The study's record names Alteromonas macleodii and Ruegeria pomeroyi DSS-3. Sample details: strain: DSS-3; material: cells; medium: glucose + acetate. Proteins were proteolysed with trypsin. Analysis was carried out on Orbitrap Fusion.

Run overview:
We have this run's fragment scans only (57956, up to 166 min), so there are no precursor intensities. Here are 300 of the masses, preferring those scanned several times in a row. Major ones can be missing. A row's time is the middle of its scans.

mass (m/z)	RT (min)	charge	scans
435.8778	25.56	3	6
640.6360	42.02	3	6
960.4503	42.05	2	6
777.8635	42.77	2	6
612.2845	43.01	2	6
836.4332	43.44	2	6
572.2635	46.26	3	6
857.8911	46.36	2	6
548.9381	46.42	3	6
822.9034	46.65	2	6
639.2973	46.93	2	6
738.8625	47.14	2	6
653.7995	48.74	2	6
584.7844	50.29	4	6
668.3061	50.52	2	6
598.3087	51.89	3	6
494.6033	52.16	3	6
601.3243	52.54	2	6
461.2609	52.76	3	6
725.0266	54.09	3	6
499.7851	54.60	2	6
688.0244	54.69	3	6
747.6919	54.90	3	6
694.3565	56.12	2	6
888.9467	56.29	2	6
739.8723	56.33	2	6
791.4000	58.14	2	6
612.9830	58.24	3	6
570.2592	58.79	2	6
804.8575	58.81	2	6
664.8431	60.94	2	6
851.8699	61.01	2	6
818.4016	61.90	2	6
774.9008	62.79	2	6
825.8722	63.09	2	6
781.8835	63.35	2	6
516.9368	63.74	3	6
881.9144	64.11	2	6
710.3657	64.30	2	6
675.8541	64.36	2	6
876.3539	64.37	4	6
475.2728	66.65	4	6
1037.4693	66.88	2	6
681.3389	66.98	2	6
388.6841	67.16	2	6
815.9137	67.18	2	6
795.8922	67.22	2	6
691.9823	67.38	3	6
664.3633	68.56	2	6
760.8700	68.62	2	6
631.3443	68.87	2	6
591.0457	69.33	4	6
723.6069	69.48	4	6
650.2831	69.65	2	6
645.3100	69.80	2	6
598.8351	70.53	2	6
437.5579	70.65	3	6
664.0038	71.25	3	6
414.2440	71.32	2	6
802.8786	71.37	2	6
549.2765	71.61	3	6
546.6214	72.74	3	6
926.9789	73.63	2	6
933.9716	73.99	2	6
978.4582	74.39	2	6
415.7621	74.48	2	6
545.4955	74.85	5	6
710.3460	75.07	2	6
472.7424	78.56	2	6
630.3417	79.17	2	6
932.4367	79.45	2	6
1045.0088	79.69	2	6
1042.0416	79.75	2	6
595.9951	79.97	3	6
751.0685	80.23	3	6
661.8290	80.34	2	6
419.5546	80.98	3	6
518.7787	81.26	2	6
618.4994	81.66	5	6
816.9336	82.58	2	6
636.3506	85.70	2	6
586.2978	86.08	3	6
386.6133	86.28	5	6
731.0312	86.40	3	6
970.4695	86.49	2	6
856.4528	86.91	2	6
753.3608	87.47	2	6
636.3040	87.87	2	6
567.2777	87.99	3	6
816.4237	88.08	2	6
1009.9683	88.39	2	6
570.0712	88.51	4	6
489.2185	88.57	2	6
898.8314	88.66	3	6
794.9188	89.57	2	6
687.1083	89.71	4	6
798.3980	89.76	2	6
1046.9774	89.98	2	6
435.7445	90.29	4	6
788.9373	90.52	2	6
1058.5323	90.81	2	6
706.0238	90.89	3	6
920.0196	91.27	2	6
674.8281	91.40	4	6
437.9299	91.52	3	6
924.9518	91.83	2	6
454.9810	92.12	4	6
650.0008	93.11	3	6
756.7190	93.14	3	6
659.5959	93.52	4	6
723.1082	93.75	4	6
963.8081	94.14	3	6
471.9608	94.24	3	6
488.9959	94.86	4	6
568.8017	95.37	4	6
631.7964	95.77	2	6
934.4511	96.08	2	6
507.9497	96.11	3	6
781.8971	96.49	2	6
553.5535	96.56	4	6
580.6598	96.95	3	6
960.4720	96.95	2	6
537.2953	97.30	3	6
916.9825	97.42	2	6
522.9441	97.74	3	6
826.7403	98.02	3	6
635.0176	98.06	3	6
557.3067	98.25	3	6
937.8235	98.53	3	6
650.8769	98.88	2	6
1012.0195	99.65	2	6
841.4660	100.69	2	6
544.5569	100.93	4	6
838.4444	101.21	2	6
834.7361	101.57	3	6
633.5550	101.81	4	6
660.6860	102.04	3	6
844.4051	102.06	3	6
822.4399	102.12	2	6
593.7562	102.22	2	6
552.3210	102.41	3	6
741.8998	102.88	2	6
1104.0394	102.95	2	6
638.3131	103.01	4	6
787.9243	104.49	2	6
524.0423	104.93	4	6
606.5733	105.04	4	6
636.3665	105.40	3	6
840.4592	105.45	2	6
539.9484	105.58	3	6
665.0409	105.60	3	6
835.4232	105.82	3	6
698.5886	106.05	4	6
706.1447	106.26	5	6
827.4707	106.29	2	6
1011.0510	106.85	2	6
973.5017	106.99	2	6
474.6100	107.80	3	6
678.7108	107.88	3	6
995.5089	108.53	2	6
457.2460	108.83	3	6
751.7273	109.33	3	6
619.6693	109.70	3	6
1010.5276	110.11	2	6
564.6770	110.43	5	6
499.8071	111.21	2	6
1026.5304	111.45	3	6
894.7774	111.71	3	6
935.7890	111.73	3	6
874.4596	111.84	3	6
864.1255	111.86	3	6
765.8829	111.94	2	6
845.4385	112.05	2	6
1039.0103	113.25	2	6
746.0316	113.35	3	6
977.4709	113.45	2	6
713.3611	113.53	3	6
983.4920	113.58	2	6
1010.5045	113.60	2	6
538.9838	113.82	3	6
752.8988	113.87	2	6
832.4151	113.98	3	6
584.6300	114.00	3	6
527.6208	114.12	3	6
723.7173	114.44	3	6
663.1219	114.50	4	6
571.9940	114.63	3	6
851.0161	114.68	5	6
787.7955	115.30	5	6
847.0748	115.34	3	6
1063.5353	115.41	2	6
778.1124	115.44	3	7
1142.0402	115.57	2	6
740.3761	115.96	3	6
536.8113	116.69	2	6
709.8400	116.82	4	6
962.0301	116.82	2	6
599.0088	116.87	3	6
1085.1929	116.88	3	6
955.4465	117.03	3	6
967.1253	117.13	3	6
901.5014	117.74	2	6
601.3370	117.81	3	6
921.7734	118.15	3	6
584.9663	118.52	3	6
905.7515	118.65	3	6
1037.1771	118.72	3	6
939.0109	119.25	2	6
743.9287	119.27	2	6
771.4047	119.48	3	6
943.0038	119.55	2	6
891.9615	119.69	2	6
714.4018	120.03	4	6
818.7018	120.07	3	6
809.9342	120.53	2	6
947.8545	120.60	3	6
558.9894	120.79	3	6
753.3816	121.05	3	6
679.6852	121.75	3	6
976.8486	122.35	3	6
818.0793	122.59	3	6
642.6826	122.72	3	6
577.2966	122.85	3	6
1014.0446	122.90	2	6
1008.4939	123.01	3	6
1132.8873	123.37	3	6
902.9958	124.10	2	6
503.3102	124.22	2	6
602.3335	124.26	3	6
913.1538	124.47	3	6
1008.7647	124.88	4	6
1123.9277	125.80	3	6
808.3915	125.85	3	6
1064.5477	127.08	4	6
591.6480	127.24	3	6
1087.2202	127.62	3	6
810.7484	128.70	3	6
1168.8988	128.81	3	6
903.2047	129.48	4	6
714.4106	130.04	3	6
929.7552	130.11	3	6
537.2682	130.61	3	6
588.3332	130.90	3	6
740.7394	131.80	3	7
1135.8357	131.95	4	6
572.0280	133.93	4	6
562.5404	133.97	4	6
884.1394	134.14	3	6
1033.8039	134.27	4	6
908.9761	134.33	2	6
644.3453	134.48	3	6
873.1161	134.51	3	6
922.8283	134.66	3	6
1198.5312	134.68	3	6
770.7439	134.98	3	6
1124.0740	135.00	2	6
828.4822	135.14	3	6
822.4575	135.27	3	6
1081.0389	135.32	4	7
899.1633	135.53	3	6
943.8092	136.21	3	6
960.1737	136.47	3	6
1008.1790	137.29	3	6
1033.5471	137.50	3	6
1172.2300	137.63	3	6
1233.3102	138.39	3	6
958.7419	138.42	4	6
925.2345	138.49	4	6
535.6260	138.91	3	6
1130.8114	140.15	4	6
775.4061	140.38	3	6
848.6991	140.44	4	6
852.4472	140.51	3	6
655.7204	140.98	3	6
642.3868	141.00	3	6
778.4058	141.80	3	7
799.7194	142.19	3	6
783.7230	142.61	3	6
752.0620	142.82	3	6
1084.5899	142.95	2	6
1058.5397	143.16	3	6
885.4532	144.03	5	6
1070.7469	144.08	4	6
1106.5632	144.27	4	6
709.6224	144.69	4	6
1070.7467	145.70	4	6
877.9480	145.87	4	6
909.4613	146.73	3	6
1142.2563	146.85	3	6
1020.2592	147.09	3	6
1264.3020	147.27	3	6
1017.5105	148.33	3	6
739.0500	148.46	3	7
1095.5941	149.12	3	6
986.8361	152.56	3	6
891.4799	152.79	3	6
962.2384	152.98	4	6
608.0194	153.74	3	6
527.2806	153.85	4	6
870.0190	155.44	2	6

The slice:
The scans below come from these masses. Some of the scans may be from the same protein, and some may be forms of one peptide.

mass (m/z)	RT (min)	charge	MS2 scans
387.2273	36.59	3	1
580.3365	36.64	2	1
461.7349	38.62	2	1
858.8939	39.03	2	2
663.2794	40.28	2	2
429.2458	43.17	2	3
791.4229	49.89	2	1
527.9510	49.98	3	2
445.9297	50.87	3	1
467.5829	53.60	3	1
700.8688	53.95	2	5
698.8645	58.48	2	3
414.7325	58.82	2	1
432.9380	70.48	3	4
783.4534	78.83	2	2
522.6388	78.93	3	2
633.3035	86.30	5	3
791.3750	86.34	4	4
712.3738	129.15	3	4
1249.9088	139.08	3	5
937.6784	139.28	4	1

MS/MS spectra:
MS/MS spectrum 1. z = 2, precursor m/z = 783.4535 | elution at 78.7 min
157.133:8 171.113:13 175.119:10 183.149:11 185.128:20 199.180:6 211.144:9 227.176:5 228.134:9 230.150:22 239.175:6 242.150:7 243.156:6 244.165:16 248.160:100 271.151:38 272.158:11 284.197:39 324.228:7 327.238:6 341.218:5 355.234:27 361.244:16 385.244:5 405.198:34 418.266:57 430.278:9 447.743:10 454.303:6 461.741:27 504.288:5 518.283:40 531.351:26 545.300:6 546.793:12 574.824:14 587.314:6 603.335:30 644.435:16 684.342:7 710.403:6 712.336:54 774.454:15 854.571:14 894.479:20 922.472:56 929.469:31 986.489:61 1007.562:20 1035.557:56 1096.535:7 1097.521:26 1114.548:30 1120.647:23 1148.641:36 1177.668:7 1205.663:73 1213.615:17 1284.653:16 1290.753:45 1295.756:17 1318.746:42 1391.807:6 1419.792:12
Marked peaks:
* 248.16 = y2
* 361.24 = y3
* 418.27 = y4
* 531.35 = y5
* 644.44 = y6
* 854.57 = y8
* 1295.76 = y13
* 271.15 = b3
* 712.34 = b8
* 405.20 = b9^2
* 922.47 = b10
* 461.74 = b10^2
* 1035.56 = b11
* 518.28 = b11^2
* 1148.64 = b12
* 574.82 = b12^2
* 1205.66 = b13
* 603.34 = b13^2
* 1318.75 = b14
* 1419.79 = b15
* 710.40 = b15^2
* 230.15 = y2-H2O
* 243.16 = a3
* 684.34 = a8
* 894.48 = a10
* 1007.56 = a11
* 1120.65 = a12
* 1177.67 = a13
* 1290.75 = a14
* 1391.81 = a15
* 774.45 = precursor-H2O^2
* 171.11 = int LG
* 183.15 = int PI-CO
* 199.18 = int IL-CO
* 211.14 = int PI
* 227.18 = int IL
* 272.16 = int GIT
* 324.23 = int PIL
* 385.24 = int LGIT
Proposed peptide: GGRPASGEPILLGITK (confidence 99%)
Source protein: DNA-directed RNA polymerase subunit beta' (rpoC, Q5LMQ6)
Probably mixed in: ALVAVQGPSAEDVVGR (2+), giving y1 175.12, b2 185.13, b3 284.20, b4 355.23, y4 430.28, b5 454.30, y5 545.30, y9 929.47, y10 986.49, y11 1114.55, y12 1213.62, y13 1284.65

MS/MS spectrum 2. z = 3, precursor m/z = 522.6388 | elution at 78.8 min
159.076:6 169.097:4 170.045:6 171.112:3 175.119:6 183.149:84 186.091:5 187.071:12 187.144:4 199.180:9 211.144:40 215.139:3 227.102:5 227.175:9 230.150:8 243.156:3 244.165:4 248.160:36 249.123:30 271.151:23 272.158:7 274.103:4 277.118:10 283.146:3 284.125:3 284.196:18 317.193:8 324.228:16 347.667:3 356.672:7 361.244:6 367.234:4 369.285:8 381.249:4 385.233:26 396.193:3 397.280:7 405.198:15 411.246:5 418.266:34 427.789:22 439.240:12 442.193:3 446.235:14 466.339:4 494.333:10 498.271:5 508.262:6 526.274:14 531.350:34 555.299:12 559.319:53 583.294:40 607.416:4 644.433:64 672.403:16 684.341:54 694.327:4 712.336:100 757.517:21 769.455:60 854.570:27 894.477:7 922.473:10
Same neutral mass as scan 1, in a different charge state and at about the same time. Recurring here: that scan's b9^2, b10, y2, y3, y4, y5, y6 and y8.
Marked peaks:
* 248.16 = y2
* 361.24 = y3
* 418.27 = y4
* 531.35 = y5
* 644.43 = y6
* 757.52 = y7
* 854.57 = y8
* 427.79 = y8^2
* 271.15 = b3
* 439.24 = b5
* 526.27 = b6
* 583.29 = b7
* 712.34 = b8
* 356.67 = b8^2
* 405.20 = b9^2
* 922.47 = b10
* 230.15 = y2-H2O
* 508.26 = b6-H2O
* 283.15 = b7-H2O^2
* 694.33 = b8-H2O
* 347.67 = b8-H2O^2
* 396.19 = b9-H2O^2
* 243.16 = a3
* 411.25 = a5
* 555.30 = a7
* 684.34 = a8
* 894.48 = a10
* 159.08 = int AS
* 169.10 = int PA
* 171.11 = int LG
* 183.15 = int PI-CO
* 187.07 = int GE
* 187.14 = int IT-CO
* 199.18 = int IL-CO
* 211.14 = int PI
* 215.14 = int IT
* 227.10 = int EP
* 227.18 = int IL
* 272.16 = int GIT
* 274.10 = int SGE
* 284.13 = int GEP
* 284.20 = int LLG
* 324.23 = int PIL
* 397.28 = int ILLG
* 442.19 = int PASGE
* 494.33 = int PILLG
* 607.42 = int PILLGI
Proposed peptide: GGRPASGEPILLGITK (confidence 99%)
Source protein: DNA-directed RNA polymerase subunit beta' (rpoC, Q5LMQ6)

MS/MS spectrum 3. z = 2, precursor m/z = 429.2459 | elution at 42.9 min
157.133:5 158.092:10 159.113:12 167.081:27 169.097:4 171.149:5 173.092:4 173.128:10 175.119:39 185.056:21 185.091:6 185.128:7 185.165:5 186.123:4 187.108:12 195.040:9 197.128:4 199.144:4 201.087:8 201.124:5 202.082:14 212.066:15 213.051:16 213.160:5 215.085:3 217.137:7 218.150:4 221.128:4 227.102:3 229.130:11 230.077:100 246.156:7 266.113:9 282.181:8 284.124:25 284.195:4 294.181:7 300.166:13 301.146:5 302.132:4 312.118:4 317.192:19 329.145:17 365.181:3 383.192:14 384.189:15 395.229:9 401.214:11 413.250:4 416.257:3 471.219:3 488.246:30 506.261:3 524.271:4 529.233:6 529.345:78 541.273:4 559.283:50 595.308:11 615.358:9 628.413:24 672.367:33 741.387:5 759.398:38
Marked peaks:
* 175.12 = y1
* 246.16 = y2
* 317.19 = y3
* 529.35 = y5
* 628.41 = y6
* 230.08 = b2
* 329.15 = b3
* 158.09 = y1-NH3
* 229.13 = y2-NH3
* 300.17 = y3-NH3
* 413.25 = y4-NH3
* 212.07 = b2-H2O
* 213.05 = b2-NH3
* 312.12 = b3-NH3
* 524.27 = b5-NH3
* 595.31 = b6-NH3
* 202.08 = a2
* 157.13 = int IA-CO
* 171.15 = int VV-CO
* 185.13 = int IA
* 185.17 = int VI-CO
* 199.14 = int VV
* 213.16 = int VI
* 284.20 = int VIA
Proposed peptide: DNVVIAAR (confidence 99%)
Source protein: DNA-directed RNA polymerase subunit beta' (rpoC, Q5LMQ6)

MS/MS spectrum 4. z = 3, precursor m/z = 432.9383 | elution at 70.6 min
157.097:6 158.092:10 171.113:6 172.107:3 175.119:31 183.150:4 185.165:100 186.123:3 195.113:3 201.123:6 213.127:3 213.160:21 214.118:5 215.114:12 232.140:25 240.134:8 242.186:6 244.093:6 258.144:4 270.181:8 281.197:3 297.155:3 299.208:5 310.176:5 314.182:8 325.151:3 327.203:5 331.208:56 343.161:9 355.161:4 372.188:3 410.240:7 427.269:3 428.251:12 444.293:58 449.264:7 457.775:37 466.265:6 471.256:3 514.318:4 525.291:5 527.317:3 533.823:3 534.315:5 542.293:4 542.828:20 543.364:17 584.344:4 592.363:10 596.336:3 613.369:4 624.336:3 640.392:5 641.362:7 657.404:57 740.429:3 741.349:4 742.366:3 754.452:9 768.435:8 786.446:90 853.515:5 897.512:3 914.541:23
Marked peaks:
* 175.12 = y1
* 232.14 = y2
* 331.21 = y3
* 444.29 = y4
* 543.36 = y5
* 657.40 = y6
* 786.45 = y7
* 914.54 = y8
* 457.78 = y8^2
* 514.32 = y9^2
* 542.83 = y10^2
* 592.36 = y11^2
* 213.16 = b2
* 270.18 = b3
* 754.45 = b7
* 853.52 = b8
* 158.09 = y1-NH3
* 215.11 = y2-NH3
* 314.18 = y3-NH3
* 768.44 = y7-H2O
* 897.51 = y8-NH3
* 449.26 = y8-NH3^2
* 533.82 = y10-H2O^2
* 534.32 = y10-NH3^2
* 185.17 = a2
* 242.19 = a3
* 157.10 = int VG
* 171.11 = int GL
* 186.12 = int NV-CO
* 214.12 = int NV
* 240.13 = int KE-H2O
* 244.09 = int EN
* 258.14 = int KE
* 299.21 = int GLK
* 325.15 = int ENV-H2O
* 327.20 = int NVI
* 343.16 = int ENV
* 372.19 = int KEN
* 428.25 = int GLKE
* 471.26 = int KENV
Proposed peptide: LVGLKENVIVGR (confidence 99%)
Source protein: DNA-directed RNA polymerase subunit beta' (rpoC, Q5LMQ6)

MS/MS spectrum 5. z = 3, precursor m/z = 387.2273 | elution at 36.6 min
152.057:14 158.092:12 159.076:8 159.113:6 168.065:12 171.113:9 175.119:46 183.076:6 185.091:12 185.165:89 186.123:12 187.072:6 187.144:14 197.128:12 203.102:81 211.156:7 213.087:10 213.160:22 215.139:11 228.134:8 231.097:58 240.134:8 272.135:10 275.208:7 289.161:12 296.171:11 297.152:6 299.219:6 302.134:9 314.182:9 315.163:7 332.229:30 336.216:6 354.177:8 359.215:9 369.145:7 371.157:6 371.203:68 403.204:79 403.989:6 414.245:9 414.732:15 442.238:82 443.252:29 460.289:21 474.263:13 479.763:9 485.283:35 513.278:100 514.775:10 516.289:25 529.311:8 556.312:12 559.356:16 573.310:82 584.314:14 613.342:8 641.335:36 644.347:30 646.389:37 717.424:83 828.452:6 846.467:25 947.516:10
Marked peaks:
* 275.21 = y2
* 332.23 = y3
* 460.29 = y4
* 559.36 = y5
* 646.39 = y6
* 717.42 = y7
* 359.22 = y7^2
* 846.47 = y8
* 947.52 = y9
* 474.26 = y9^2
* 213.16 = b2
* 443.25 = b4
* 828.45 = b8
* 414.73 = y8-H2O^2
* 185.17 = a2
* 302.13 = int TEA
* 314.18 = int QGK
Proposed peptide: VLTEASVQGKK (confidence 99%)
Source protein: DNA-directed RNA polymerase subunit beta' (rpoC, Q5LMQ6)
Probably mixed in: RVDAAAGLNNR (3+), giving y1 175.12, y2 289.16, b3 371.20, y3 403.20, b4 442.24, b5 513.28, y4 516.29, y5 573.31, b6 584.31, b7 641.34, y6 644.35

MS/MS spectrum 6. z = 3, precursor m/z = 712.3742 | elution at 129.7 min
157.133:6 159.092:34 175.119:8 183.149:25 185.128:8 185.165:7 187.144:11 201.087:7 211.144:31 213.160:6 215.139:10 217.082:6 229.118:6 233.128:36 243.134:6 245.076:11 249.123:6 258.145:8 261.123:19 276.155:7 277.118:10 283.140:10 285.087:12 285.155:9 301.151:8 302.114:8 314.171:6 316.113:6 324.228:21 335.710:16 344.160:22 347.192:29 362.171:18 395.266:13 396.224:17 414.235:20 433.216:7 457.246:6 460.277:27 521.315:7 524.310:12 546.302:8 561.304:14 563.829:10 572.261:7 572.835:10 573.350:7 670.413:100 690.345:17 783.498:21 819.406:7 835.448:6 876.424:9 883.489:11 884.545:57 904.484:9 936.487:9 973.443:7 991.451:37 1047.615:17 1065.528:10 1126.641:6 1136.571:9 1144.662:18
Marked peaks:
* 276.16 = y2
* 347.19 = y3
* 460.28 = y4
* 670.41 = y6
* 335.71 = y6^2
* 783.50 = y7
* 884.55 = y8
* 1047.62 = y9
* 524.31 = y9^2
* 1144.66 = y10
* 572.84 = y10^2
* 301.15 = b3
* 414.24 = b4
* 561.30 = b5
* 690.35 = b6
* 876.42 = b7
* 991.45 = b8
* 258.15 = y2-H2O
* 1126.64 = y10-H2O
* 563.83 = y10-H2O^2
* 283.14 = b3-H2O
* 396.22 = b4-H2O
* 973.44 = b8-H2O
* 157.13 = int IA-CO
* 183.15 = int LP-CO
* 185.13 = int IA
* 187.14 = int TL-CO
* 201.09 = int AE
* 211.14 = int LP
* 215.14 = int TL
* 233.13 = int PY-CO
* 249.12 = int FE-CO
* 261.12 = int PY
* 277.12 = int FE
* 302.11 = int WD
* 314.17 = int IAE
* 324.23 = int LPI
* 344.16 = int PYT-H2O
* 362.17 = int PYT
* 395.27 = int PIIA
* 159.09 = W immonium
Proposed peptide: GDKLFEWDPYTLPIIAEK (confidence 99%)
Source protein: DNA-directed RNA polymerase subunit beta' (rpoC, Q5LMQ6)
Probably mixed in: LVVKADDAAIDEALGNLAETAQDFKAR (4+), giving y1 175.12, b2 213.16, y7 835.45, b9 883.49, y8 936.49, y9 1065.53, y10 1136.57

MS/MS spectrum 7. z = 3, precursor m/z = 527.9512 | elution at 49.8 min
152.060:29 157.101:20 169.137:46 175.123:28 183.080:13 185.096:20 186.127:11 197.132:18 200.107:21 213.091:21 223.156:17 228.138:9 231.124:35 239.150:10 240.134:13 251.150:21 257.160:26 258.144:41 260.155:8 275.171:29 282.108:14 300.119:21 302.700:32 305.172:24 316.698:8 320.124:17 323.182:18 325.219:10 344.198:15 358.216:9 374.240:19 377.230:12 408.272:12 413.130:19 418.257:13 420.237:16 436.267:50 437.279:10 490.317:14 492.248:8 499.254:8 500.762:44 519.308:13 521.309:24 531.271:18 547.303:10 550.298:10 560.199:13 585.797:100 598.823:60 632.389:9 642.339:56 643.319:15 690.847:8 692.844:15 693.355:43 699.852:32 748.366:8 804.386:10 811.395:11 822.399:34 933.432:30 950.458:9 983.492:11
Marked peaks:
* 275.17 = y2
* 374.24 = y3
* 521.31 = y4
* 693.36 = y6
* 822.40 = y7
* 950.46 = y8
* 323.18 = b3
* 436.27 = b4
* 632.39 = b6
* 316.70 = b6^2
* 531.27 = b10^2
* 257.16 = y2-H2O
* 258.14 = y2-NH3
* 804.39 = y7-H2O
* 933.43 = y8-NH3
* 305.17 = b3-H2O
* 418.26 = b4-H2O
* 408.27 = a4
* 320.12 = int GDF
Proposed peptide: GKHIPVQEGDFVQK (confidence 99%)
Source protein: DNA-directed RNA polymerase subunit beta' (rpoC, Q5LMQ6)

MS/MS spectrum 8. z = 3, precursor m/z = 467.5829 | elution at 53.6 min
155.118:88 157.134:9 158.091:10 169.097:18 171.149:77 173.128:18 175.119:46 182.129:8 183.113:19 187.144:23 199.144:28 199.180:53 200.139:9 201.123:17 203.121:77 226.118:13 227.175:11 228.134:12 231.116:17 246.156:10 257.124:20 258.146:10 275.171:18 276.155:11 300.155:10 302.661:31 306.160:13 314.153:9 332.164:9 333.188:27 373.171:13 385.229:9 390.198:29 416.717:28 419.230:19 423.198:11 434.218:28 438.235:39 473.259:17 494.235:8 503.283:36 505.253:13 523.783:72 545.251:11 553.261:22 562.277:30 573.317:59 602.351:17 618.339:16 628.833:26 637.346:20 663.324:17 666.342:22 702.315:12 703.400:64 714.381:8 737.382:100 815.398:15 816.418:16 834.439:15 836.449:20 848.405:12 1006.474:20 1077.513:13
Marked peaks:
* 175.12 = y1
* 306.16 = y2
* 434.22 = y3
* 562.28 = y4
* 663.32 = y5
* 332.16 = y5^2
* 848.41 = y8
* 1006.47 = y10
* 1077.51 = y11
* 227.18 = b2
* 158.09 = y1-NH3
* 545.25 = y4-NH3
* 199.18 = a2
Proposed peptide: LIPAGTGGATQQMR (confidence 99%)
Source protein: DNA-directed RNA polymerase subunit beta' (rpoC, Q5LMQ6)
Probably mixed in: VMTVLNEK (2+), giving b2 231.12, y2 276.16, y3 390.20, y4 503.28, y5 602.35, y6 703.40, y7 834.44

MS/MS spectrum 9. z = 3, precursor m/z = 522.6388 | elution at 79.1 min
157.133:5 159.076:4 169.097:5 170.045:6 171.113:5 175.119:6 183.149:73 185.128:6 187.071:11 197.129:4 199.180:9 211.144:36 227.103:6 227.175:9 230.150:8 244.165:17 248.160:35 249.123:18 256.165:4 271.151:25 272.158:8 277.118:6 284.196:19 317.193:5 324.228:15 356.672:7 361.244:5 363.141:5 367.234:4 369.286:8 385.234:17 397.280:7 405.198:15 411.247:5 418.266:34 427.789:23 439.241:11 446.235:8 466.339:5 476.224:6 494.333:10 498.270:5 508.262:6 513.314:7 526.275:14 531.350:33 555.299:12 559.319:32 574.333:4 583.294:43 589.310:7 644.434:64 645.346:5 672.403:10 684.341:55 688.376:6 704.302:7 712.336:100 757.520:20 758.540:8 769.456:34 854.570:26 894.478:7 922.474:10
The same precursor as scan 2 and at about the same time. The peaks in common include that scan's y2, y3, y4, y5, y6, y7, y8 and y8^2.
Marked peaks:
* 248.16 = y2
* 361.24 = y3
* 418.27 = y4
* 531.35 = y5
* 644.43 = y6
* 757.52 = y7
* 854.57 = y8
* 427.79 = y8^2
* 271.15 = b3
* 439.24 = b5
* 526.28 = b6
* 583.29 = b7
* 712.34 = b8
* 356.67 = b8^2
* 405.20 = b9^2
* 922.47 = b10
* 230.15 = y2-H2O
* 508.26 = b6-H2O
* 411.25 = a5
* 555.30 = a7
* 684.34 = a8
* 894.48 = a10
* 159.08 = int AS
* 169.10 = int PA
* 171.11 = int LG
* 183.15 = int PI-CO
* 187.07 = int GE
* 199.18 = int IL-CO
* 211.14 = int PI
* 227.10 = int EP
* 227.18 = int IL
* 272.16 = int GIT
* 284.20 = int LLG
* 324.23 = int PIL
* 397.28 = int ILLG
* 494.33 = int PILLG
Proposed peptide: GGRPASGEPILLGITK (confidence 99%)
Source protein: DNA-directed RNA polymerase subunit beta' (rpoC, Q5LMQ6)

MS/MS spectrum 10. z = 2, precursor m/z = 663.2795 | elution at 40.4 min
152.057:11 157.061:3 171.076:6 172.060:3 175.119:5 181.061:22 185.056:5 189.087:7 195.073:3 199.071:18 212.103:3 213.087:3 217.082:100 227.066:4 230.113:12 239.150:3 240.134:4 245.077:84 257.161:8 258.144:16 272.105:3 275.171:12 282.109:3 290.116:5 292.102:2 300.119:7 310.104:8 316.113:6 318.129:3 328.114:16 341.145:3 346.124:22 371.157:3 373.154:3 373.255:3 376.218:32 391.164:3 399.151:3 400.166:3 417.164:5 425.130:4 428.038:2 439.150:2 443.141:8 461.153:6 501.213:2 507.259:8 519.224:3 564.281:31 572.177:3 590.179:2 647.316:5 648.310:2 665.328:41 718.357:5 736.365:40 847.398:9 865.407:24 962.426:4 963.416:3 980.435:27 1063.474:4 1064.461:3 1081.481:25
Marked peaks:
* 275.17 = y2
* 376.22 = y3
* 507.26 = y4
* 564.28 = y5
* 665.33 = y6
* 736.37 = y7
* 865.41 = y8
* 980.44 = y9
* 1081.48 = y10
* 245.08 = b2
* 346.12 = b3
* 461.15 = b4
* 257.16 = y2-H2O
* 258.14 = y2-NH3
* 647.32 = y6-H2O
* 718.36 = y7-H2O
* 847.40 = y8-H2O
* 962.43 = y9-H2O
* 963.42 = y9-NH3
* 1063.47 = y10-H2O
* 1064.46 = y10-NH3
* 227.07 = b2-H2O
* 328.11 = b3-H2O
* 443.14 = b4-H2O
* 572.18 = b5-H2O
* 217.08 = a2
* 318.13 = a3
* 212.10 = int TQ-H2O
* 230.11 = int TQ
* 272.11 = int TGM-H2O
* 290.12 = int TGM
* 316.11 = int DEA
* 391.16 = int TGMT
* 417.16 = int TDEA
Proposed peptide: DETDEATGMTQK (confidence 99%)
Source protein: DNA-directed RNA polymerase subunit beta' (rpoC, Q5LMQ6)

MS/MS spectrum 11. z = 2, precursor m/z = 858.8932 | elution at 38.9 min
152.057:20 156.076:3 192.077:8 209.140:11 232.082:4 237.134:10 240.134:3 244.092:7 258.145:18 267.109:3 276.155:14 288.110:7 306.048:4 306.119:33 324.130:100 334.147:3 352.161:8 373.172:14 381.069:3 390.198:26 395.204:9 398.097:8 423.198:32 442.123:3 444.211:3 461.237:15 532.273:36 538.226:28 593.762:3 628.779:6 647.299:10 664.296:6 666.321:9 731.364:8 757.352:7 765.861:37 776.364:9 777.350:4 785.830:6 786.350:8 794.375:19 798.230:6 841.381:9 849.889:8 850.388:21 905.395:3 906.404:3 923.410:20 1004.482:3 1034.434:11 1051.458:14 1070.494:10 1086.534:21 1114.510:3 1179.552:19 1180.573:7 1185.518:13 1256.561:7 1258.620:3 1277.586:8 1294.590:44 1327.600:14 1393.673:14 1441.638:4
Marked peaks:
* 276.16 = y2
* 390.20 = y3
* 461.24 = y4
* 532.27 = y5
* 647.30 = y6
* 1051.46 = y9
* 1179.55 = y10
* 1294.59 = y11
* 1393.67 = y12
* 765.86 = y13^2
* 324.13 = b3
* 423.20 = b4
* 538.23 = b5
* 666.32 = b6
* 794.38 = b7
* 923.41 = b8
* 1070.49 = b9
* 1185.52 = b10
* 1256.56 = b11
* 628.78 = b11^2
* 1327.60 = b12
* 664.30 = b12^2
* 1441.64 = b13
* 785.83 = b14^2
* 258.15 = y2-H2O
* 373.17 = y3-NH3
* 444.21 = y4-NH3
* 1034.43 = y9-NH3
* 1277.59 = y11-NH3
* 757.35 = y13-NH3^2
* 306.12 = b3-H2O
* 776.36 = b7-H2O
* 777.35 = b7-NH3
* 905.40 = b8-H2O
* 906.40 = b8-NH3
* 395.20 = a4
* 849.89 = precursor-H2O^2
* 850.39 = precursor-NH3^2
* 209.14 = int HV-CO
* 237.13 = int HV
* 244.09 = int NE
* 267.11 = int EH
* 352.16 = int HVD
Proposed peptide: GEHVDKQEFDAANEK (confidence 99%)
Source protein: DNA-directed RNA polymerase subunit beta' (rpoC, Q5LMQ6)

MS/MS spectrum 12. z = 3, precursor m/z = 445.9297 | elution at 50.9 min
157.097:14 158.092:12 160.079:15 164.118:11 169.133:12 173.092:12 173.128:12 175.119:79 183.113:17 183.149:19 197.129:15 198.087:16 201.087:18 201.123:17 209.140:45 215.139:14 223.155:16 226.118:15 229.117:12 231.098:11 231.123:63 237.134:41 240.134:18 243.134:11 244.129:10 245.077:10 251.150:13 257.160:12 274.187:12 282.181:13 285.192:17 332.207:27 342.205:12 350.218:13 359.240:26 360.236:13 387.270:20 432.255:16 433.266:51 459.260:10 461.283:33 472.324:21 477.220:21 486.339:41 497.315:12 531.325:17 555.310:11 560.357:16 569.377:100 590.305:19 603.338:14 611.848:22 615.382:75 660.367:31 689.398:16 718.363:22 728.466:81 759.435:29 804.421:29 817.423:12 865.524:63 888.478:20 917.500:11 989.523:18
Marked peaks:
* 175.12 = y1
* 274.19 = y2
* 387.27 = y3
* 486.34 = y4
* 615.38 = y5
* 728.47 = y6
* 865.52 = y7
* 433.27 = y7^2
* 497.32 = y8^2
* 611.85 = y10^2
* 158.09 = y1-NH3
* 257.16 = y2-NH3
* 603.34 = y10-NH3^2
* 590.31 = b5-H2O
* 342.21 = int IEV
Proposed peptide: INDKHIEVIVR (confidence 98%)
Source protein: DNA-directed RNA polymerase subunit beta' (rpoC, Q5LMQ6)
Probably mixed in: VGGMTEVEVKER (3+), giving b2 157.10, y3 432.26, y4 531.33, y5 660.37, y6 759.44, y7 888.48, y8 989.52

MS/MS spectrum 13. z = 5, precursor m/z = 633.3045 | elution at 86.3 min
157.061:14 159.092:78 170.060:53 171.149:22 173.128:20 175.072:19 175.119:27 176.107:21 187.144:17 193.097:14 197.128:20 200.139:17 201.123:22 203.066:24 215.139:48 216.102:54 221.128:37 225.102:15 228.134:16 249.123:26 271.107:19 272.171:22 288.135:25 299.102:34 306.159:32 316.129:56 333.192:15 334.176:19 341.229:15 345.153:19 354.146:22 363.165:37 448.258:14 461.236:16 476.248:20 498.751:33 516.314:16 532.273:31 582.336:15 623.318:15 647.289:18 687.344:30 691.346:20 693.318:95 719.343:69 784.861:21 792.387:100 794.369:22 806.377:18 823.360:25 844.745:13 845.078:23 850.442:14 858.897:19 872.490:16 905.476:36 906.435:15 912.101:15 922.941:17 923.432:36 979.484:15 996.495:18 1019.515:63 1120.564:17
Marked peaks:
* 461.24 = y4
* 532.27 = y5
* 794.37 = y7
* 858.90 = y15^2
* 922.94 = y16^2
* 979.48 = y17^2
* 844.75 = y23^3
* 912.10 = y25^3
* 316.13 = b2
* 288.14 = a2
* 159.09 = W immonium
* 845.08 = y23^3 iso1
Proposed peptide: WEISDSGDTTLLKGEHVDKQEFDAANEK (confidence 90%)
Source protein: DNA-directed RNA polymerase subunit beta' (rpoC, Q5LMQ6)

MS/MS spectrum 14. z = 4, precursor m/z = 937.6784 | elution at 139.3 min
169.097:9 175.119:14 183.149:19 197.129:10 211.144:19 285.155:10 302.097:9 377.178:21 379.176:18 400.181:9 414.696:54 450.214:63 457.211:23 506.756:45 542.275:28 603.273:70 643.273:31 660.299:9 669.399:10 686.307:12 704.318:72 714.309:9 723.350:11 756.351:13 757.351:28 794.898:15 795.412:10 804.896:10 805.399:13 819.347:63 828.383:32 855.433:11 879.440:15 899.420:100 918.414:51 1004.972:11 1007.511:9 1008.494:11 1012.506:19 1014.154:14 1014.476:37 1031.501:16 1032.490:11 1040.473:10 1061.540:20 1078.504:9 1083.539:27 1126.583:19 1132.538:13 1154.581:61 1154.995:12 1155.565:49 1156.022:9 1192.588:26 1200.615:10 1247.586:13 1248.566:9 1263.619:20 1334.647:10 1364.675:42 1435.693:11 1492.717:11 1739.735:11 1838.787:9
Marked peaks:
* 377.18 = y3
* 603.27 = y5
* 704.32 = y6
* 819.35 = y7
* 918.41 = y8
* 1031.50 = y9
* 1132.54 = y10
* 1247.59 = y11
* 1739.74 = y15
* 1838.79 = y16
* 686.31 = b6
* 757.35 = b7
* 379.18 = b7^2
* 828.38 = b8
* 414.70 = b8^2
* 899.42 = b9
* 450.21 = b9^2
* 1012.51 = b10
* 506.76 = b10^2
* 1083.54 = b11
* 542.28 = b11^2
* 1154.58 = b12
* 1014.48 = y9-NH3
* 1126.58 = a12
* 169.10 = int AP
* 183.15 = int PI-CO
* 211.14 = int PI
* 285.16 = int AAAA
* 302.10 = int DAD
* 457.21 = int PIMD
* 643.27 = int PIMDAD
Proposed peptide: REEAEAAAALAAPIMDADIVDDDFDTLVDTPESRD (confidence 90%)
Source protein: DNA-directed RNA polymerase subunit beta' (rpoC, Q5LMQ6)

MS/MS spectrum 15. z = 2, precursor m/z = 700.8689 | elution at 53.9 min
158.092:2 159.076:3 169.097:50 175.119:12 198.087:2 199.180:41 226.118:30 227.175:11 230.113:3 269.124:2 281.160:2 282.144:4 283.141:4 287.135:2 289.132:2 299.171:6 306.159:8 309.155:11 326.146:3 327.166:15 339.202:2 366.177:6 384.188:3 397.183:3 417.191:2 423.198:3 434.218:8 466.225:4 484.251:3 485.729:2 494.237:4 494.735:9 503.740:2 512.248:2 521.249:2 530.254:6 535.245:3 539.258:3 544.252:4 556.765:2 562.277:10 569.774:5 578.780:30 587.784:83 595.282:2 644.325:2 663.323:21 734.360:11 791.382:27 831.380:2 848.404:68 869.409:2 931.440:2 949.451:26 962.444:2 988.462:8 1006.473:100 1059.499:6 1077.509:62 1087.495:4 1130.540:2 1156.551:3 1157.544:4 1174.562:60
Same neutral mass as scan 8, in a different charge state and at about the same time. The peaks in common include scan 8's y1, y2, y3, y4, y5, y8, y10 and y11.
Marked peaks:
* 175.12 = y1
* 306.16 = y2
* 434.22 = y3
* 562.28 = y4
* 663.32 = y5
* 734.36 = y6
* 791.38 = y7
* 848.40 = y8
* 949.45 = y9
* 1006.47 = y10
* 503.74 = y10^2
* 1077.51 = y11
* 539.26 = y11^2
* 1174.56 = y12
* 587.78 = y12^2
* 644.33 = y13^2
* 227.18 = b2
* 158.09 = y1-NH3
* 289.13 = y2-NH3
* 417.19 = y3-NH3
* 831.38 = y8-NH3
* 931.44 = y9-H2O
* 466.23 = y9-H2O^2
* 988.46 = y10-H2O
* 494.74 = y10-H2O^2
* 1059.50 = y11-H2O
* 530.25 = y11-H2O^2
* 1156.55 = y12-H2O
* 1157.54 = y12-NH3
* 578.78 = y12-H2O^2
* 199.18 = a2
* 159.08 = int GT
* 169.10 = int PA
* 226.12 = int PAG
* 230.11 = int TQ
* 287.14 = int AGTG
* 327.17 = int PAGT
* 339.20 = int IPAG
* 384.19 = int PAGTG
Proposed peptide: LIPAGTGGATQQMR (confidence 99%)
Source protein: DNA-directed RNA polymerase subunit beta' (rpoC, Q5LMQ6)

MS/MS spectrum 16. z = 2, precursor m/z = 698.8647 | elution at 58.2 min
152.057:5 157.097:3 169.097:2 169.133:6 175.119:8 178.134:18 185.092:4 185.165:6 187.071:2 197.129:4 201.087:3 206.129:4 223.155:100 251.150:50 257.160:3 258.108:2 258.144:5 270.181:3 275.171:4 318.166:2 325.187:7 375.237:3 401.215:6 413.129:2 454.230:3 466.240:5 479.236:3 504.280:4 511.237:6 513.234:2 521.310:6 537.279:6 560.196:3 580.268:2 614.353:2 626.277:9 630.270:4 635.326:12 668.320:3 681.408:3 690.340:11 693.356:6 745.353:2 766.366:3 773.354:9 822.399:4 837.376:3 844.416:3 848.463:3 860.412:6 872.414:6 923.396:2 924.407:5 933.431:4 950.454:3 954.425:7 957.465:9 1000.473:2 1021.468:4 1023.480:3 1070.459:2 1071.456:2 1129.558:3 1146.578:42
Against scan 7, this peptide measures about 185.12 Da lighter. Shared peaks include scan 7's y2, y4, y6, y7 and y8. Moved by the same mass: scan 7's b4 to 251.15 (b2 here).
Marked peaks:
* 275.17 = y2
* 521.31 = y4
* 693.36 = y6
* 822.40 = y7
* 950.45 = y8
* 1146.58 = y10
* 251.15 = b2
* 1023.48 = b9
* 257.16 = y2-H2O
* 258.14 = y2-NH3
* 504.28 = y4-NH3
* 933.43 = y8-NH3
* 1129.56 = y10-NH3
* 223.16 = a2
* 169.13 = int PV-CO
* 187.07 = int EG
* 197.13 = int PV
* 258.11 = int QE
* 325.19 = int PVQ
* 454.23 = int PVQE
* 626.28 = int PVQEGD
Proposed peptide: HIPVQEGDFVQK (confidence 99%)
Source protein: DNA-directed RNA polymerase subunit beta' (rpoC, Q5LMQ6)

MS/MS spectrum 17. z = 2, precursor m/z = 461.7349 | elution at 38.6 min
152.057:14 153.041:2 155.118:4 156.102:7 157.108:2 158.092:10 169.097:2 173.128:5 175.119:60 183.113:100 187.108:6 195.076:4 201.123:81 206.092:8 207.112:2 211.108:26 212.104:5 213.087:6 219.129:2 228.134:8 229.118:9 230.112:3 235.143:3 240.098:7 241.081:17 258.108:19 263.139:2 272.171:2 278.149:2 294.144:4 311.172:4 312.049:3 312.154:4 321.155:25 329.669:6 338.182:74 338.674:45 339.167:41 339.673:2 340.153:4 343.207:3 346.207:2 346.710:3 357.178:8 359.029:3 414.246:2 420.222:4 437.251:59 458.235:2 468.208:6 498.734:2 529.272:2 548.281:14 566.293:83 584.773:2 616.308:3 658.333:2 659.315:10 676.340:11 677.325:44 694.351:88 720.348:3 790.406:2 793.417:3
Marked peaks:
* 175.12 = y1
* 338.18 = y2
* 437.25 = y3
* 566.29 = y4
* 694.35 = y5
* 793.42 = y6
* 229.12 = b2
* 357.18 = b3
* 157.11 = y1-H2O
* 158.09 = y1-NH3
* 321.16 = y2-NH3
* 420.22 = y3-NH3
* 548.28 = y4-H2O
* 676.34 = y5-H2O
* 677.33 = y5-NH3
* 338.67 = y5-H2O^2
* 211.11 = b2-H2O
* 339.17 = b3-H2O
* 340.15 = b3-NH3
* 468.21 = b4-H2O
* 201.12 = a2
* 228.13 = int VQ
* 230.11 = int QE-CO
* 235.14 = int VY-CO
* 240.10 = int QE-H2O
* 258.11 = int QE
* 263.14 = int VY
Proposed peptide: EVQEVYR (confidence 99%)
Source protein: DNA-directed RNA polymerase subunit beta' (rpoC, Q5LMQ6)

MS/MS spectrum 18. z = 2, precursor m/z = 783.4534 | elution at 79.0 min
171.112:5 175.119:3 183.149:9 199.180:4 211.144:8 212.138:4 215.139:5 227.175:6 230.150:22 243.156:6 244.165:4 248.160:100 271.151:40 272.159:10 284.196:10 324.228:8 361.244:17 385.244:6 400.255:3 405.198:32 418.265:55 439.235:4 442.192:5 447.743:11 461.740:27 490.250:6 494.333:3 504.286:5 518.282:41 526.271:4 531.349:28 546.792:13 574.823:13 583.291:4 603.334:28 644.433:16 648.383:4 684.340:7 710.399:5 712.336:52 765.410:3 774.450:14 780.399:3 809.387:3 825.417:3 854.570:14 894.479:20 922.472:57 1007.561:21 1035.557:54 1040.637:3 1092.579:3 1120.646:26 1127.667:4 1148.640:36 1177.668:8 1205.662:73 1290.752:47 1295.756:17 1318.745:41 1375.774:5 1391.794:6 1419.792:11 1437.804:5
Same precursor as scan 1 and at about the same time. The peaks in common include that scan's b15^2, y2, y3, y4, y5, y6, y8 and y13.
Marked peaks:
* 248.16 = y2
* 361.24 = y3
* 418.27 = y4
* 531.35 = y5
* 644.43 = y6
* 854.57 = y8
* 1040.64 = y10
* 1127.67 = y11
* 1295.76 = y13
* 648.38 = y13^2
* 271.15 = b3
* 526.27 = b6
* 583.29 = b7
* 712.34 = b8
* 809.39 = b9
* 405.20 = b9^2
* 922.47 = b10
* 461.74 = b10^2
* 1035.56 = b11
* 518.28 = b11^2
* 1148.64 = b12
* 574.82 = b12^2
* 1205.66 = b13
* 603.33 = b13^2
* 1318.75 = b14
* 1419.79 = b15
* 710.40 = b15^2
* 230.15 = y2-H2O
* 400.26 = y4-H2O
* 243.16 = a3
* 684.34 = a8
* 894.48 = a10
* 1007.56 = a11
* 1120.65 = a12
* 1177.67 = a13
* 1290.75 = a14
* 1391.79 = a15
* 774.45 = precursor-H2O^2
* 171.11 = int LG
* 183.15 = int PI-CO
* 199.18 = int IL-CO
* 211.14 = int PI
* 215.14 = int IT
* 227.18 = int IL
* 272.16 = int GIT
* 284.20 = int LLG
* 324.23 = int PIL
* 385.24 = int LGIT
* 442.19 = int PASGE
* 494.33 = int PILLG
Proposed peptide: GGRPASGEPILLGITK (confidence 99%)
Source protein: DNA-directed RNA polymerase subunit beta' (rpoC, Q5LMQ6)

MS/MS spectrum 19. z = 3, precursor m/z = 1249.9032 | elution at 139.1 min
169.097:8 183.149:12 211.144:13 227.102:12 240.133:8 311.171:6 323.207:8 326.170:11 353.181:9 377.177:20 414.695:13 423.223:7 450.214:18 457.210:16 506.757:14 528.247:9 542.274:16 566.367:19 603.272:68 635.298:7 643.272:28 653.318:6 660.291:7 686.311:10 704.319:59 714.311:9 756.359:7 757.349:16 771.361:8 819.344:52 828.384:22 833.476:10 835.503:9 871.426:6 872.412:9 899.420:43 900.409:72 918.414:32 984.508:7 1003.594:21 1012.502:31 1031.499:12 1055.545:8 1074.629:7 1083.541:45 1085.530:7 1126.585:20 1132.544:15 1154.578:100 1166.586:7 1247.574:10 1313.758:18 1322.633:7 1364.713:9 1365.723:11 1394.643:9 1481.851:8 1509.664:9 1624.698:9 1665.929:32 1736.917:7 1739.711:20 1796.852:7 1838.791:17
The same neutral mass as scan 14, in a different charge state and at about the same time. Recurring here: scan 14's y6, y7, y8, y9, y10, y11, y15 and y16.
Marked peaks:
* 377.18 = y3
* 603.27 = y5
* 704.32 = y6
* 819.34 = y7
* 918.41 = y8
* 1031.50 = y9
* 1132.54 = y10
* 1247.57 = y11
* 1394.64 = y12
* 1509.66 = y13
* 1624.70 = y14
* 1739.71 = y15
* 1838.79 = y16
* 686.31 = b6
* 757.35 = b7
* 828.38 = b8
* 414.70 = b8^2
* 899.42 = b9
* 450.21 = b9^2
* 1012.50 = b10
* 506.76 = b10^2
* 1083.54 = b11
* 542.27 = b11^2
* 1154.58 = b12
* 1364.71 = b14
* 1796.85 = b18
* 900.41 = y8-H2O
* 871.43 = a9
* 984.51 = a10
* 1055.55 = a11
* 1126.59 = a12
* 169.10 = int AP
* 183.15 = int PI-CO
* 211.14 = int PI
* 227.10 = int PE
* 240.13 = int AAP
* 457.21 = int PIMD
* 528.25 = int PIMDA
* 643.27 = int PIMDAD
* 1365.72 = b14 iso1
Proposed peptide: REEAEAAAALAAPIMDADIVDDDFDTLVDTPESRD (confidence 90%)
Source protein: DNA-directed RNA polymerase subunit beta' (rpoC, Q5LMQ6)

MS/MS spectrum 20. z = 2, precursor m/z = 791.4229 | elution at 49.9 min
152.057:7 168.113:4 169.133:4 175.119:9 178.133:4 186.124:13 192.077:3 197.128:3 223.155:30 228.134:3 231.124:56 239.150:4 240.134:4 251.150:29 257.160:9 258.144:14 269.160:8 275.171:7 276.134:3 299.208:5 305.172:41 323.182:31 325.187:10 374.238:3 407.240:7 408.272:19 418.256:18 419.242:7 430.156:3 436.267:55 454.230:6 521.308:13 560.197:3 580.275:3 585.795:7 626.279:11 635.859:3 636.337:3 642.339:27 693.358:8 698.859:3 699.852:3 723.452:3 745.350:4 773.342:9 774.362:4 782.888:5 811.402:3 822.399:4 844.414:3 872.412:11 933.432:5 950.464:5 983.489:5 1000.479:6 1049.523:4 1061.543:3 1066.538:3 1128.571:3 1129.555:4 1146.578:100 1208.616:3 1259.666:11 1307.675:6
Same neutral mass as scan 7, at another charge and at about the same time. Recurring here: scan 7's b3, b4, y2, y3, y4, y6, y7 and y8.
Marked peaks:
* 275.17 = y2
* 374.24 = y3
* 521.31 = y4
* 636.34 = y5
* 693.36 = y6
* 822.40 = y7
* 950.46 = y8
* 1049.52 = y9
* 1146.58 = y10
* 1259.67 = y11
* 698.86 = y12^2
* 186.12 = b2
* 323.18 = b3
* 436.27 = b4
* 1061.54 = b10
* 1208.62 = b11
* 1307.68 = b12
* 257.16 = y2-H2O
* 258.14 = y2-NH3
* 933.43 = y8-NH3
* 1128.57 = y10-H2O
* 1129.56 = y10-NH3
* 168.11 = b2-H2O
* 305.17 = b3-H2O
* 418.26 = b4-H2O
* 419.24 = b4-NH3
* 408.27 = a4
* 169.13 = int PV-CO
* 197.13 = int PV
* 223.16 = int HI-CO
* 228.13 = int VQ
* 251.15 = int HI
* 325.19 = int PVQ
* 430.16 = int QEGD
* 454.23 = int PVQE
* 626.28 = int PVQEGD
Proposed peptide: GKHIPVQEGDFVQK (confidence 99%)
Source protein: DNA-directed RNA polymerase subunit beta' (rpoC, Q5LMQ6)

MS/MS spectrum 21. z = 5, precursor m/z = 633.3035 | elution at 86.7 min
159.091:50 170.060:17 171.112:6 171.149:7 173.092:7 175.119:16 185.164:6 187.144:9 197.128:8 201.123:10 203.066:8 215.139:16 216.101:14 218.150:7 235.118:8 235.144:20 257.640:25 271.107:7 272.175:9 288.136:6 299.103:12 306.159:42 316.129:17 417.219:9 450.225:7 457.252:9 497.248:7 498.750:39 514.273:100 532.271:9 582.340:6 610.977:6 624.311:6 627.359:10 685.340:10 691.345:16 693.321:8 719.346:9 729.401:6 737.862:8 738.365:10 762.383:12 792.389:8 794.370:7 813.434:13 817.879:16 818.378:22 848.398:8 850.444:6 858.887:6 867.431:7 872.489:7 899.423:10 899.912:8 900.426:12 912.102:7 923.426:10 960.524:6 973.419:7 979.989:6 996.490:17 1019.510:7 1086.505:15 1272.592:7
Same precursor as scan 13 and at about the same time. Recurring here: that scan's b2, y5, y7, y15^2 and y25^3.
Marked peaks:
* 532.27 = y5
* 794.37 = y7
* 923.43 = y8
* 858.89 = y15^2
* 912.10 = y25^3
* 316.13 = b2
* 288.14 = a2
* 159.09 = W immonium
Proposed peptide: WEISDSGDTTLLKGEHVDKQEFDAANEK (confidence 60%) / something unlisted (confidence 40%)
Source protein: DNA-directed RNA polymerase subunit beta' (rpoC, Q5LMQ6), if the peptide is right

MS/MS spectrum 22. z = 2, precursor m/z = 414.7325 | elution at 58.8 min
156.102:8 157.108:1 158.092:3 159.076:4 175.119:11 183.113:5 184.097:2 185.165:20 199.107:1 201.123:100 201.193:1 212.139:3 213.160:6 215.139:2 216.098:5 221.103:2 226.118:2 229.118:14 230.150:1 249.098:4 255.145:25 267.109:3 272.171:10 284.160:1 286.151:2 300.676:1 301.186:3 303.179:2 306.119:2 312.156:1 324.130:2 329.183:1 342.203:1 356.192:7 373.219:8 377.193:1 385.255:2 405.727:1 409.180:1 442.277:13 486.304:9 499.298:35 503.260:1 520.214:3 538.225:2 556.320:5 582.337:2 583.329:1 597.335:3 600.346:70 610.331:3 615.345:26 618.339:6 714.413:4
Marked peaks:
* 175.12 = y1
* 272.17 = y2
* 385.26 = y3
* 442.28 = y4
* 499.30 = y5
* 600.35 = y6
* 300.68 = y6^2
* 229.12 = b2
* 157.11 = y1-H2O
* 158.09 = y1-NH3
* 255.15 = y2-NH3
* 582.34 = y6-H2O
* 312.16 = b3-H2O
* 201.12 = a2
* 405.73 = precursor-H2O^2
* 159.08 = int TG
* 215.14 = int IT
* 216.10 = int TGG
* 329.18 = int ITGG
Proposed peptide: DITGGLPR (confidence 99%)
Source protein: DNA-directed RNA polymerase subunit beta' (rpoC, Q5LMQ6)

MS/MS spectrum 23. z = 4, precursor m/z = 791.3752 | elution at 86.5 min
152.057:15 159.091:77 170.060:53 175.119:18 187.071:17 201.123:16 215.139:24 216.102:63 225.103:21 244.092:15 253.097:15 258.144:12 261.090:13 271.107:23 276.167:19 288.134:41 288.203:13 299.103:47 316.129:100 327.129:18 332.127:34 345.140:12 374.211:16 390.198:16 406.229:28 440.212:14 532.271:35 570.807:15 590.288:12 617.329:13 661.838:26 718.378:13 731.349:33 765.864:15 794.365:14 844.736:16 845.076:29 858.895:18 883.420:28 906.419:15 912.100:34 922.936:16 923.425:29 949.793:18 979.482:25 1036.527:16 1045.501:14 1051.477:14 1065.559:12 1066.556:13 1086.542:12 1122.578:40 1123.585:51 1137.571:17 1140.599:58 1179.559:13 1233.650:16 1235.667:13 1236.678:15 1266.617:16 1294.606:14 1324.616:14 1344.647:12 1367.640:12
Same neutral mass as scan 13, at another charge and at about the same time. Shared peaks include that scan's b2, y5, y7, y15^2, y16^2, y17^2, y23^3 and y25^3.
Marked peaks:
* 390.20 = y3
* 532.27 = y5
* 794.37 = y7
* 923.43 = y8
* 1051.48 = y9
* 1179.56 = y10
* 590.29 = y10^2
* 1294.61 = y11
* 765.86 = y13^2
* 858.90 = y15^2
* 922.94 = y16^2
* 979.48 = y17^2
* 1086.54 = y19^2
* 1266.62 = y23^2
* 844.74 = y23^3
* 1367.64 = y25^2
* 912.10 = y25^3
* 949.79 = y26^3
* 316.13 = b2
* 258.14 = y2-H2O
* 288.13 = a2
* 159.09 = W immonium
* 845.08 = y23^3 iso1
Proposed peptide: WEISDSGDTTLLKGEHVDKQEFDAANEK (confidence 99%)
Source protein: DNA-directed RNA polymerase subunit beta' (rpoC, Q5LMQ6)

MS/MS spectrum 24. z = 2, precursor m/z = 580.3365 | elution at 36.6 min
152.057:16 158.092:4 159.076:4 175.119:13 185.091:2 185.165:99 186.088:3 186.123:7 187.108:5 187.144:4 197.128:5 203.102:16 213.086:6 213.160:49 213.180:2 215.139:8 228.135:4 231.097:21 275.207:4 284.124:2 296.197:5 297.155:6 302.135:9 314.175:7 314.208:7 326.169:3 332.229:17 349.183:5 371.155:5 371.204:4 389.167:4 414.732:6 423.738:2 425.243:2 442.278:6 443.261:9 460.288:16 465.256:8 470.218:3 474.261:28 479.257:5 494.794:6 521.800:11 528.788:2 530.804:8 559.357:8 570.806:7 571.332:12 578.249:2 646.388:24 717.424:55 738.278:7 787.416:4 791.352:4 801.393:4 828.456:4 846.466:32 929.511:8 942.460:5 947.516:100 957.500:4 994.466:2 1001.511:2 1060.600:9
Same neutral mass as scan 5, in a different charge state and at about the same time. Shared peaks include scan 5's y3, y4, y5, y6, y7, y8, y9 and y9^2.
Marked peaks:
* 275.21 = y2
* 332.23 = y3
* 460.29 = y4
* 559.36 = y5
* 646.39 = y6
* 717.42 = y7
* 846.47 = y8
* 423.74 = y8^2
* 947.52 = y9
* 474.26 = y9^2
* 1060.60 = y10
* 530.80 = y10^2
* 213.16 = b2
* 314.21 = b3
* 442.28 = y4-H2O
* 443.26 = y4-NH3
* 414.73 = y8-H2O^2
* 929.51 = y9-H2O
* 465.26 = y9-H2O^2
* 521.80 = y10-H2O^2
* 296.20 = b3-H2O
* 425.24 = b4-H2O
* 185.17 = a2
* 571.33 = precursor-H2O^2
* 158.09 = int QG-CO
* 159.08 = int AS
* 186.09 = int QG
* 186.12 = int GK
* 187.11 = int SV
* 187.14 = int LT-CO
* 197.13 = int LT-H2O
* 203.10 = int TE-CO
* 213.09 = int TE-H2O
* 215.14 = int LT
* 228.14 = int VQ
* 231.10 = int TE
* 284.12 = int TEA-H2O
* 302.14 = int TEA
* 389.17 = int TEAS
Proposed peptide: VLTEASVQGKK (confidence 99%)
Source protein: DNA-directed RNA polymerase subunit beta' (rpoC, Q5LMQ6)

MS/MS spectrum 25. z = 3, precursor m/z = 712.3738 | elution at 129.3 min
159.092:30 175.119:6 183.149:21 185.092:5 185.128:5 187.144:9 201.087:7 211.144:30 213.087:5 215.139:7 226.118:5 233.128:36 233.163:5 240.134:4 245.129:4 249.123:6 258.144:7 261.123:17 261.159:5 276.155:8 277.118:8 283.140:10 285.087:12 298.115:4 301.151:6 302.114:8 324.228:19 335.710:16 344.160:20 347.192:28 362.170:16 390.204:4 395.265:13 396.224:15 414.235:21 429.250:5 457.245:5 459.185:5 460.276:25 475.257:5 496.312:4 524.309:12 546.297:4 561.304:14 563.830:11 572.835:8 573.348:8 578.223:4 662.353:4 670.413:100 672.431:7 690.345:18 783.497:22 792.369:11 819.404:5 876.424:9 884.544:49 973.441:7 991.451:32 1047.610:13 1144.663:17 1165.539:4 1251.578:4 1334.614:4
Same precursor as scan 6 and at about the same time. Recurring here: that scan's y6, y6^2, y7, y8, y9, y9^2, y10 and y10^2.
Marked peaks:
* 276.16 = y2
* 347.19 = y3
* 460.28 = y4
* 670.41 = y6
* 335.71 = y6^2
* 783.50 = y7
* 884.54 = y8
* 1047.61 = y9
* 524.31 = y9^2
* 1144.66 = y10
* 572.84 = y10^2
* 301.15 = b3
* 414.24 = b4
* 561.30 = b5
* 690.35 = b6
* 876.42 = b7
* 991.45 = b8
* 1251.58 = b10
* 258.14 = y2-H2O
* 563.83 = y10-H2O^2
* 283.14 = b3-H2O
* 396.22 = b4-H2O
* 973.44 = b8-H2O
* 1334.61 = b11-H2O
* 662.35 = a6
* 183.15 = int LP-CO
* 185.09 = int DP-CO
* 185.13 = int IA
* 187.14 = int TL-CO
* 201.09 = int AE
* 211.14 = int LP
* 213.09 = int DP
* 215.14 = int TL
* 233.13 = int PY-CO
* 233.16 = int LF-CO
* 249.12 = int FE-CO
* 261.12 = int PY
* 261.16 = int LF
* 277.12 = int FE
* 302.11 = int WD
* 324.23 = int LPI
* 344.16 = int PYT-H2O
* 362.17 = int PYT
* 390.20 = int LFE
* 395.27 = int PIIA
* 475.26 = int PYTL
* 578.22 = int FEWD
* 159.09 = W immonium
Proposed peptide: GDKLFEWDPYTLPIIAEK (confidence 99%)
Source protein: DNA-directed RNA polymerase subunit beta' (rpoC, Q5LMQ6)

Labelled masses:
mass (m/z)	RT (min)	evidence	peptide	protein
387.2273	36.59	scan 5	VLTEASVQGKK	rpoC
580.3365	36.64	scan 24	VLTEASVQGKK	rpoC
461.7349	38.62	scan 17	EVQEVYR	rpoC
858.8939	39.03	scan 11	GEHVDKQEFDAANEK	rpoC
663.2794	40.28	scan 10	DETDEATGMTQK	rpoC
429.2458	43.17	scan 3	DNVVIAAR	rpoC
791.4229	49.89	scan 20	GKHIPVQEGDFVQK	rpoC
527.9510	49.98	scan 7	GKHIPVQEGDFVQK	rpoC
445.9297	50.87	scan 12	INDKHIEVIVR	rpoC
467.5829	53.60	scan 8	LIPAGTGGATQQMR	rpoC
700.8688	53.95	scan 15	LIPAGTGGATQQMR	rpoC
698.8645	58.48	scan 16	HIPVQEGDFVQK	rpoC
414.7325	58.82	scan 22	DITGGLPR	rpoC
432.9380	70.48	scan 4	LVGLKENVIVGR	rpoC
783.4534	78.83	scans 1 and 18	GGRPASGEPILLGITK	rpoC
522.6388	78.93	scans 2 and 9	GGRPASGEPILLGITK	rpoC
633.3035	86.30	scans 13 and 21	WEISDSGDTTLLKGEHVDKQEFDAANEK	rpoC
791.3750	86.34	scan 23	WEISDSGDTTLLKGEHVDKQEFDAANEK	rpoC
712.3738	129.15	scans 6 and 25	GDKLFEWDPYTLPIIAEK	rpoC
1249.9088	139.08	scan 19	REEAEAAAALAAPIMDADIVDDDFDTLVDTPESRD	rpoC
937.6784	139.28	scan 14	REEAEAAAALAAPIMDADIVDDDFDTLVDTPESRD	rpoC

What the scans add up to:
- Scans 1, 2, 3, 4, 5, 6, 7, 8, 9, 10, 11, 12, 13, 14, 15, 16, 17, 18, 19, 20, 22, 23, 24 and 25: 15 peptides of DNA-directed RNA polymerase subunit beta' (rpoC, Q5LMQ6). These scans cover residues 1010-1027, 1044-1055, 1127-1134, 1188-1201, 1231-1237, 1243-1253, 1259-1286, 1291-1306, 1326-1336, 1339-1364 and 1371-1413 of its 1413 residues. Scan 21 may belong here too.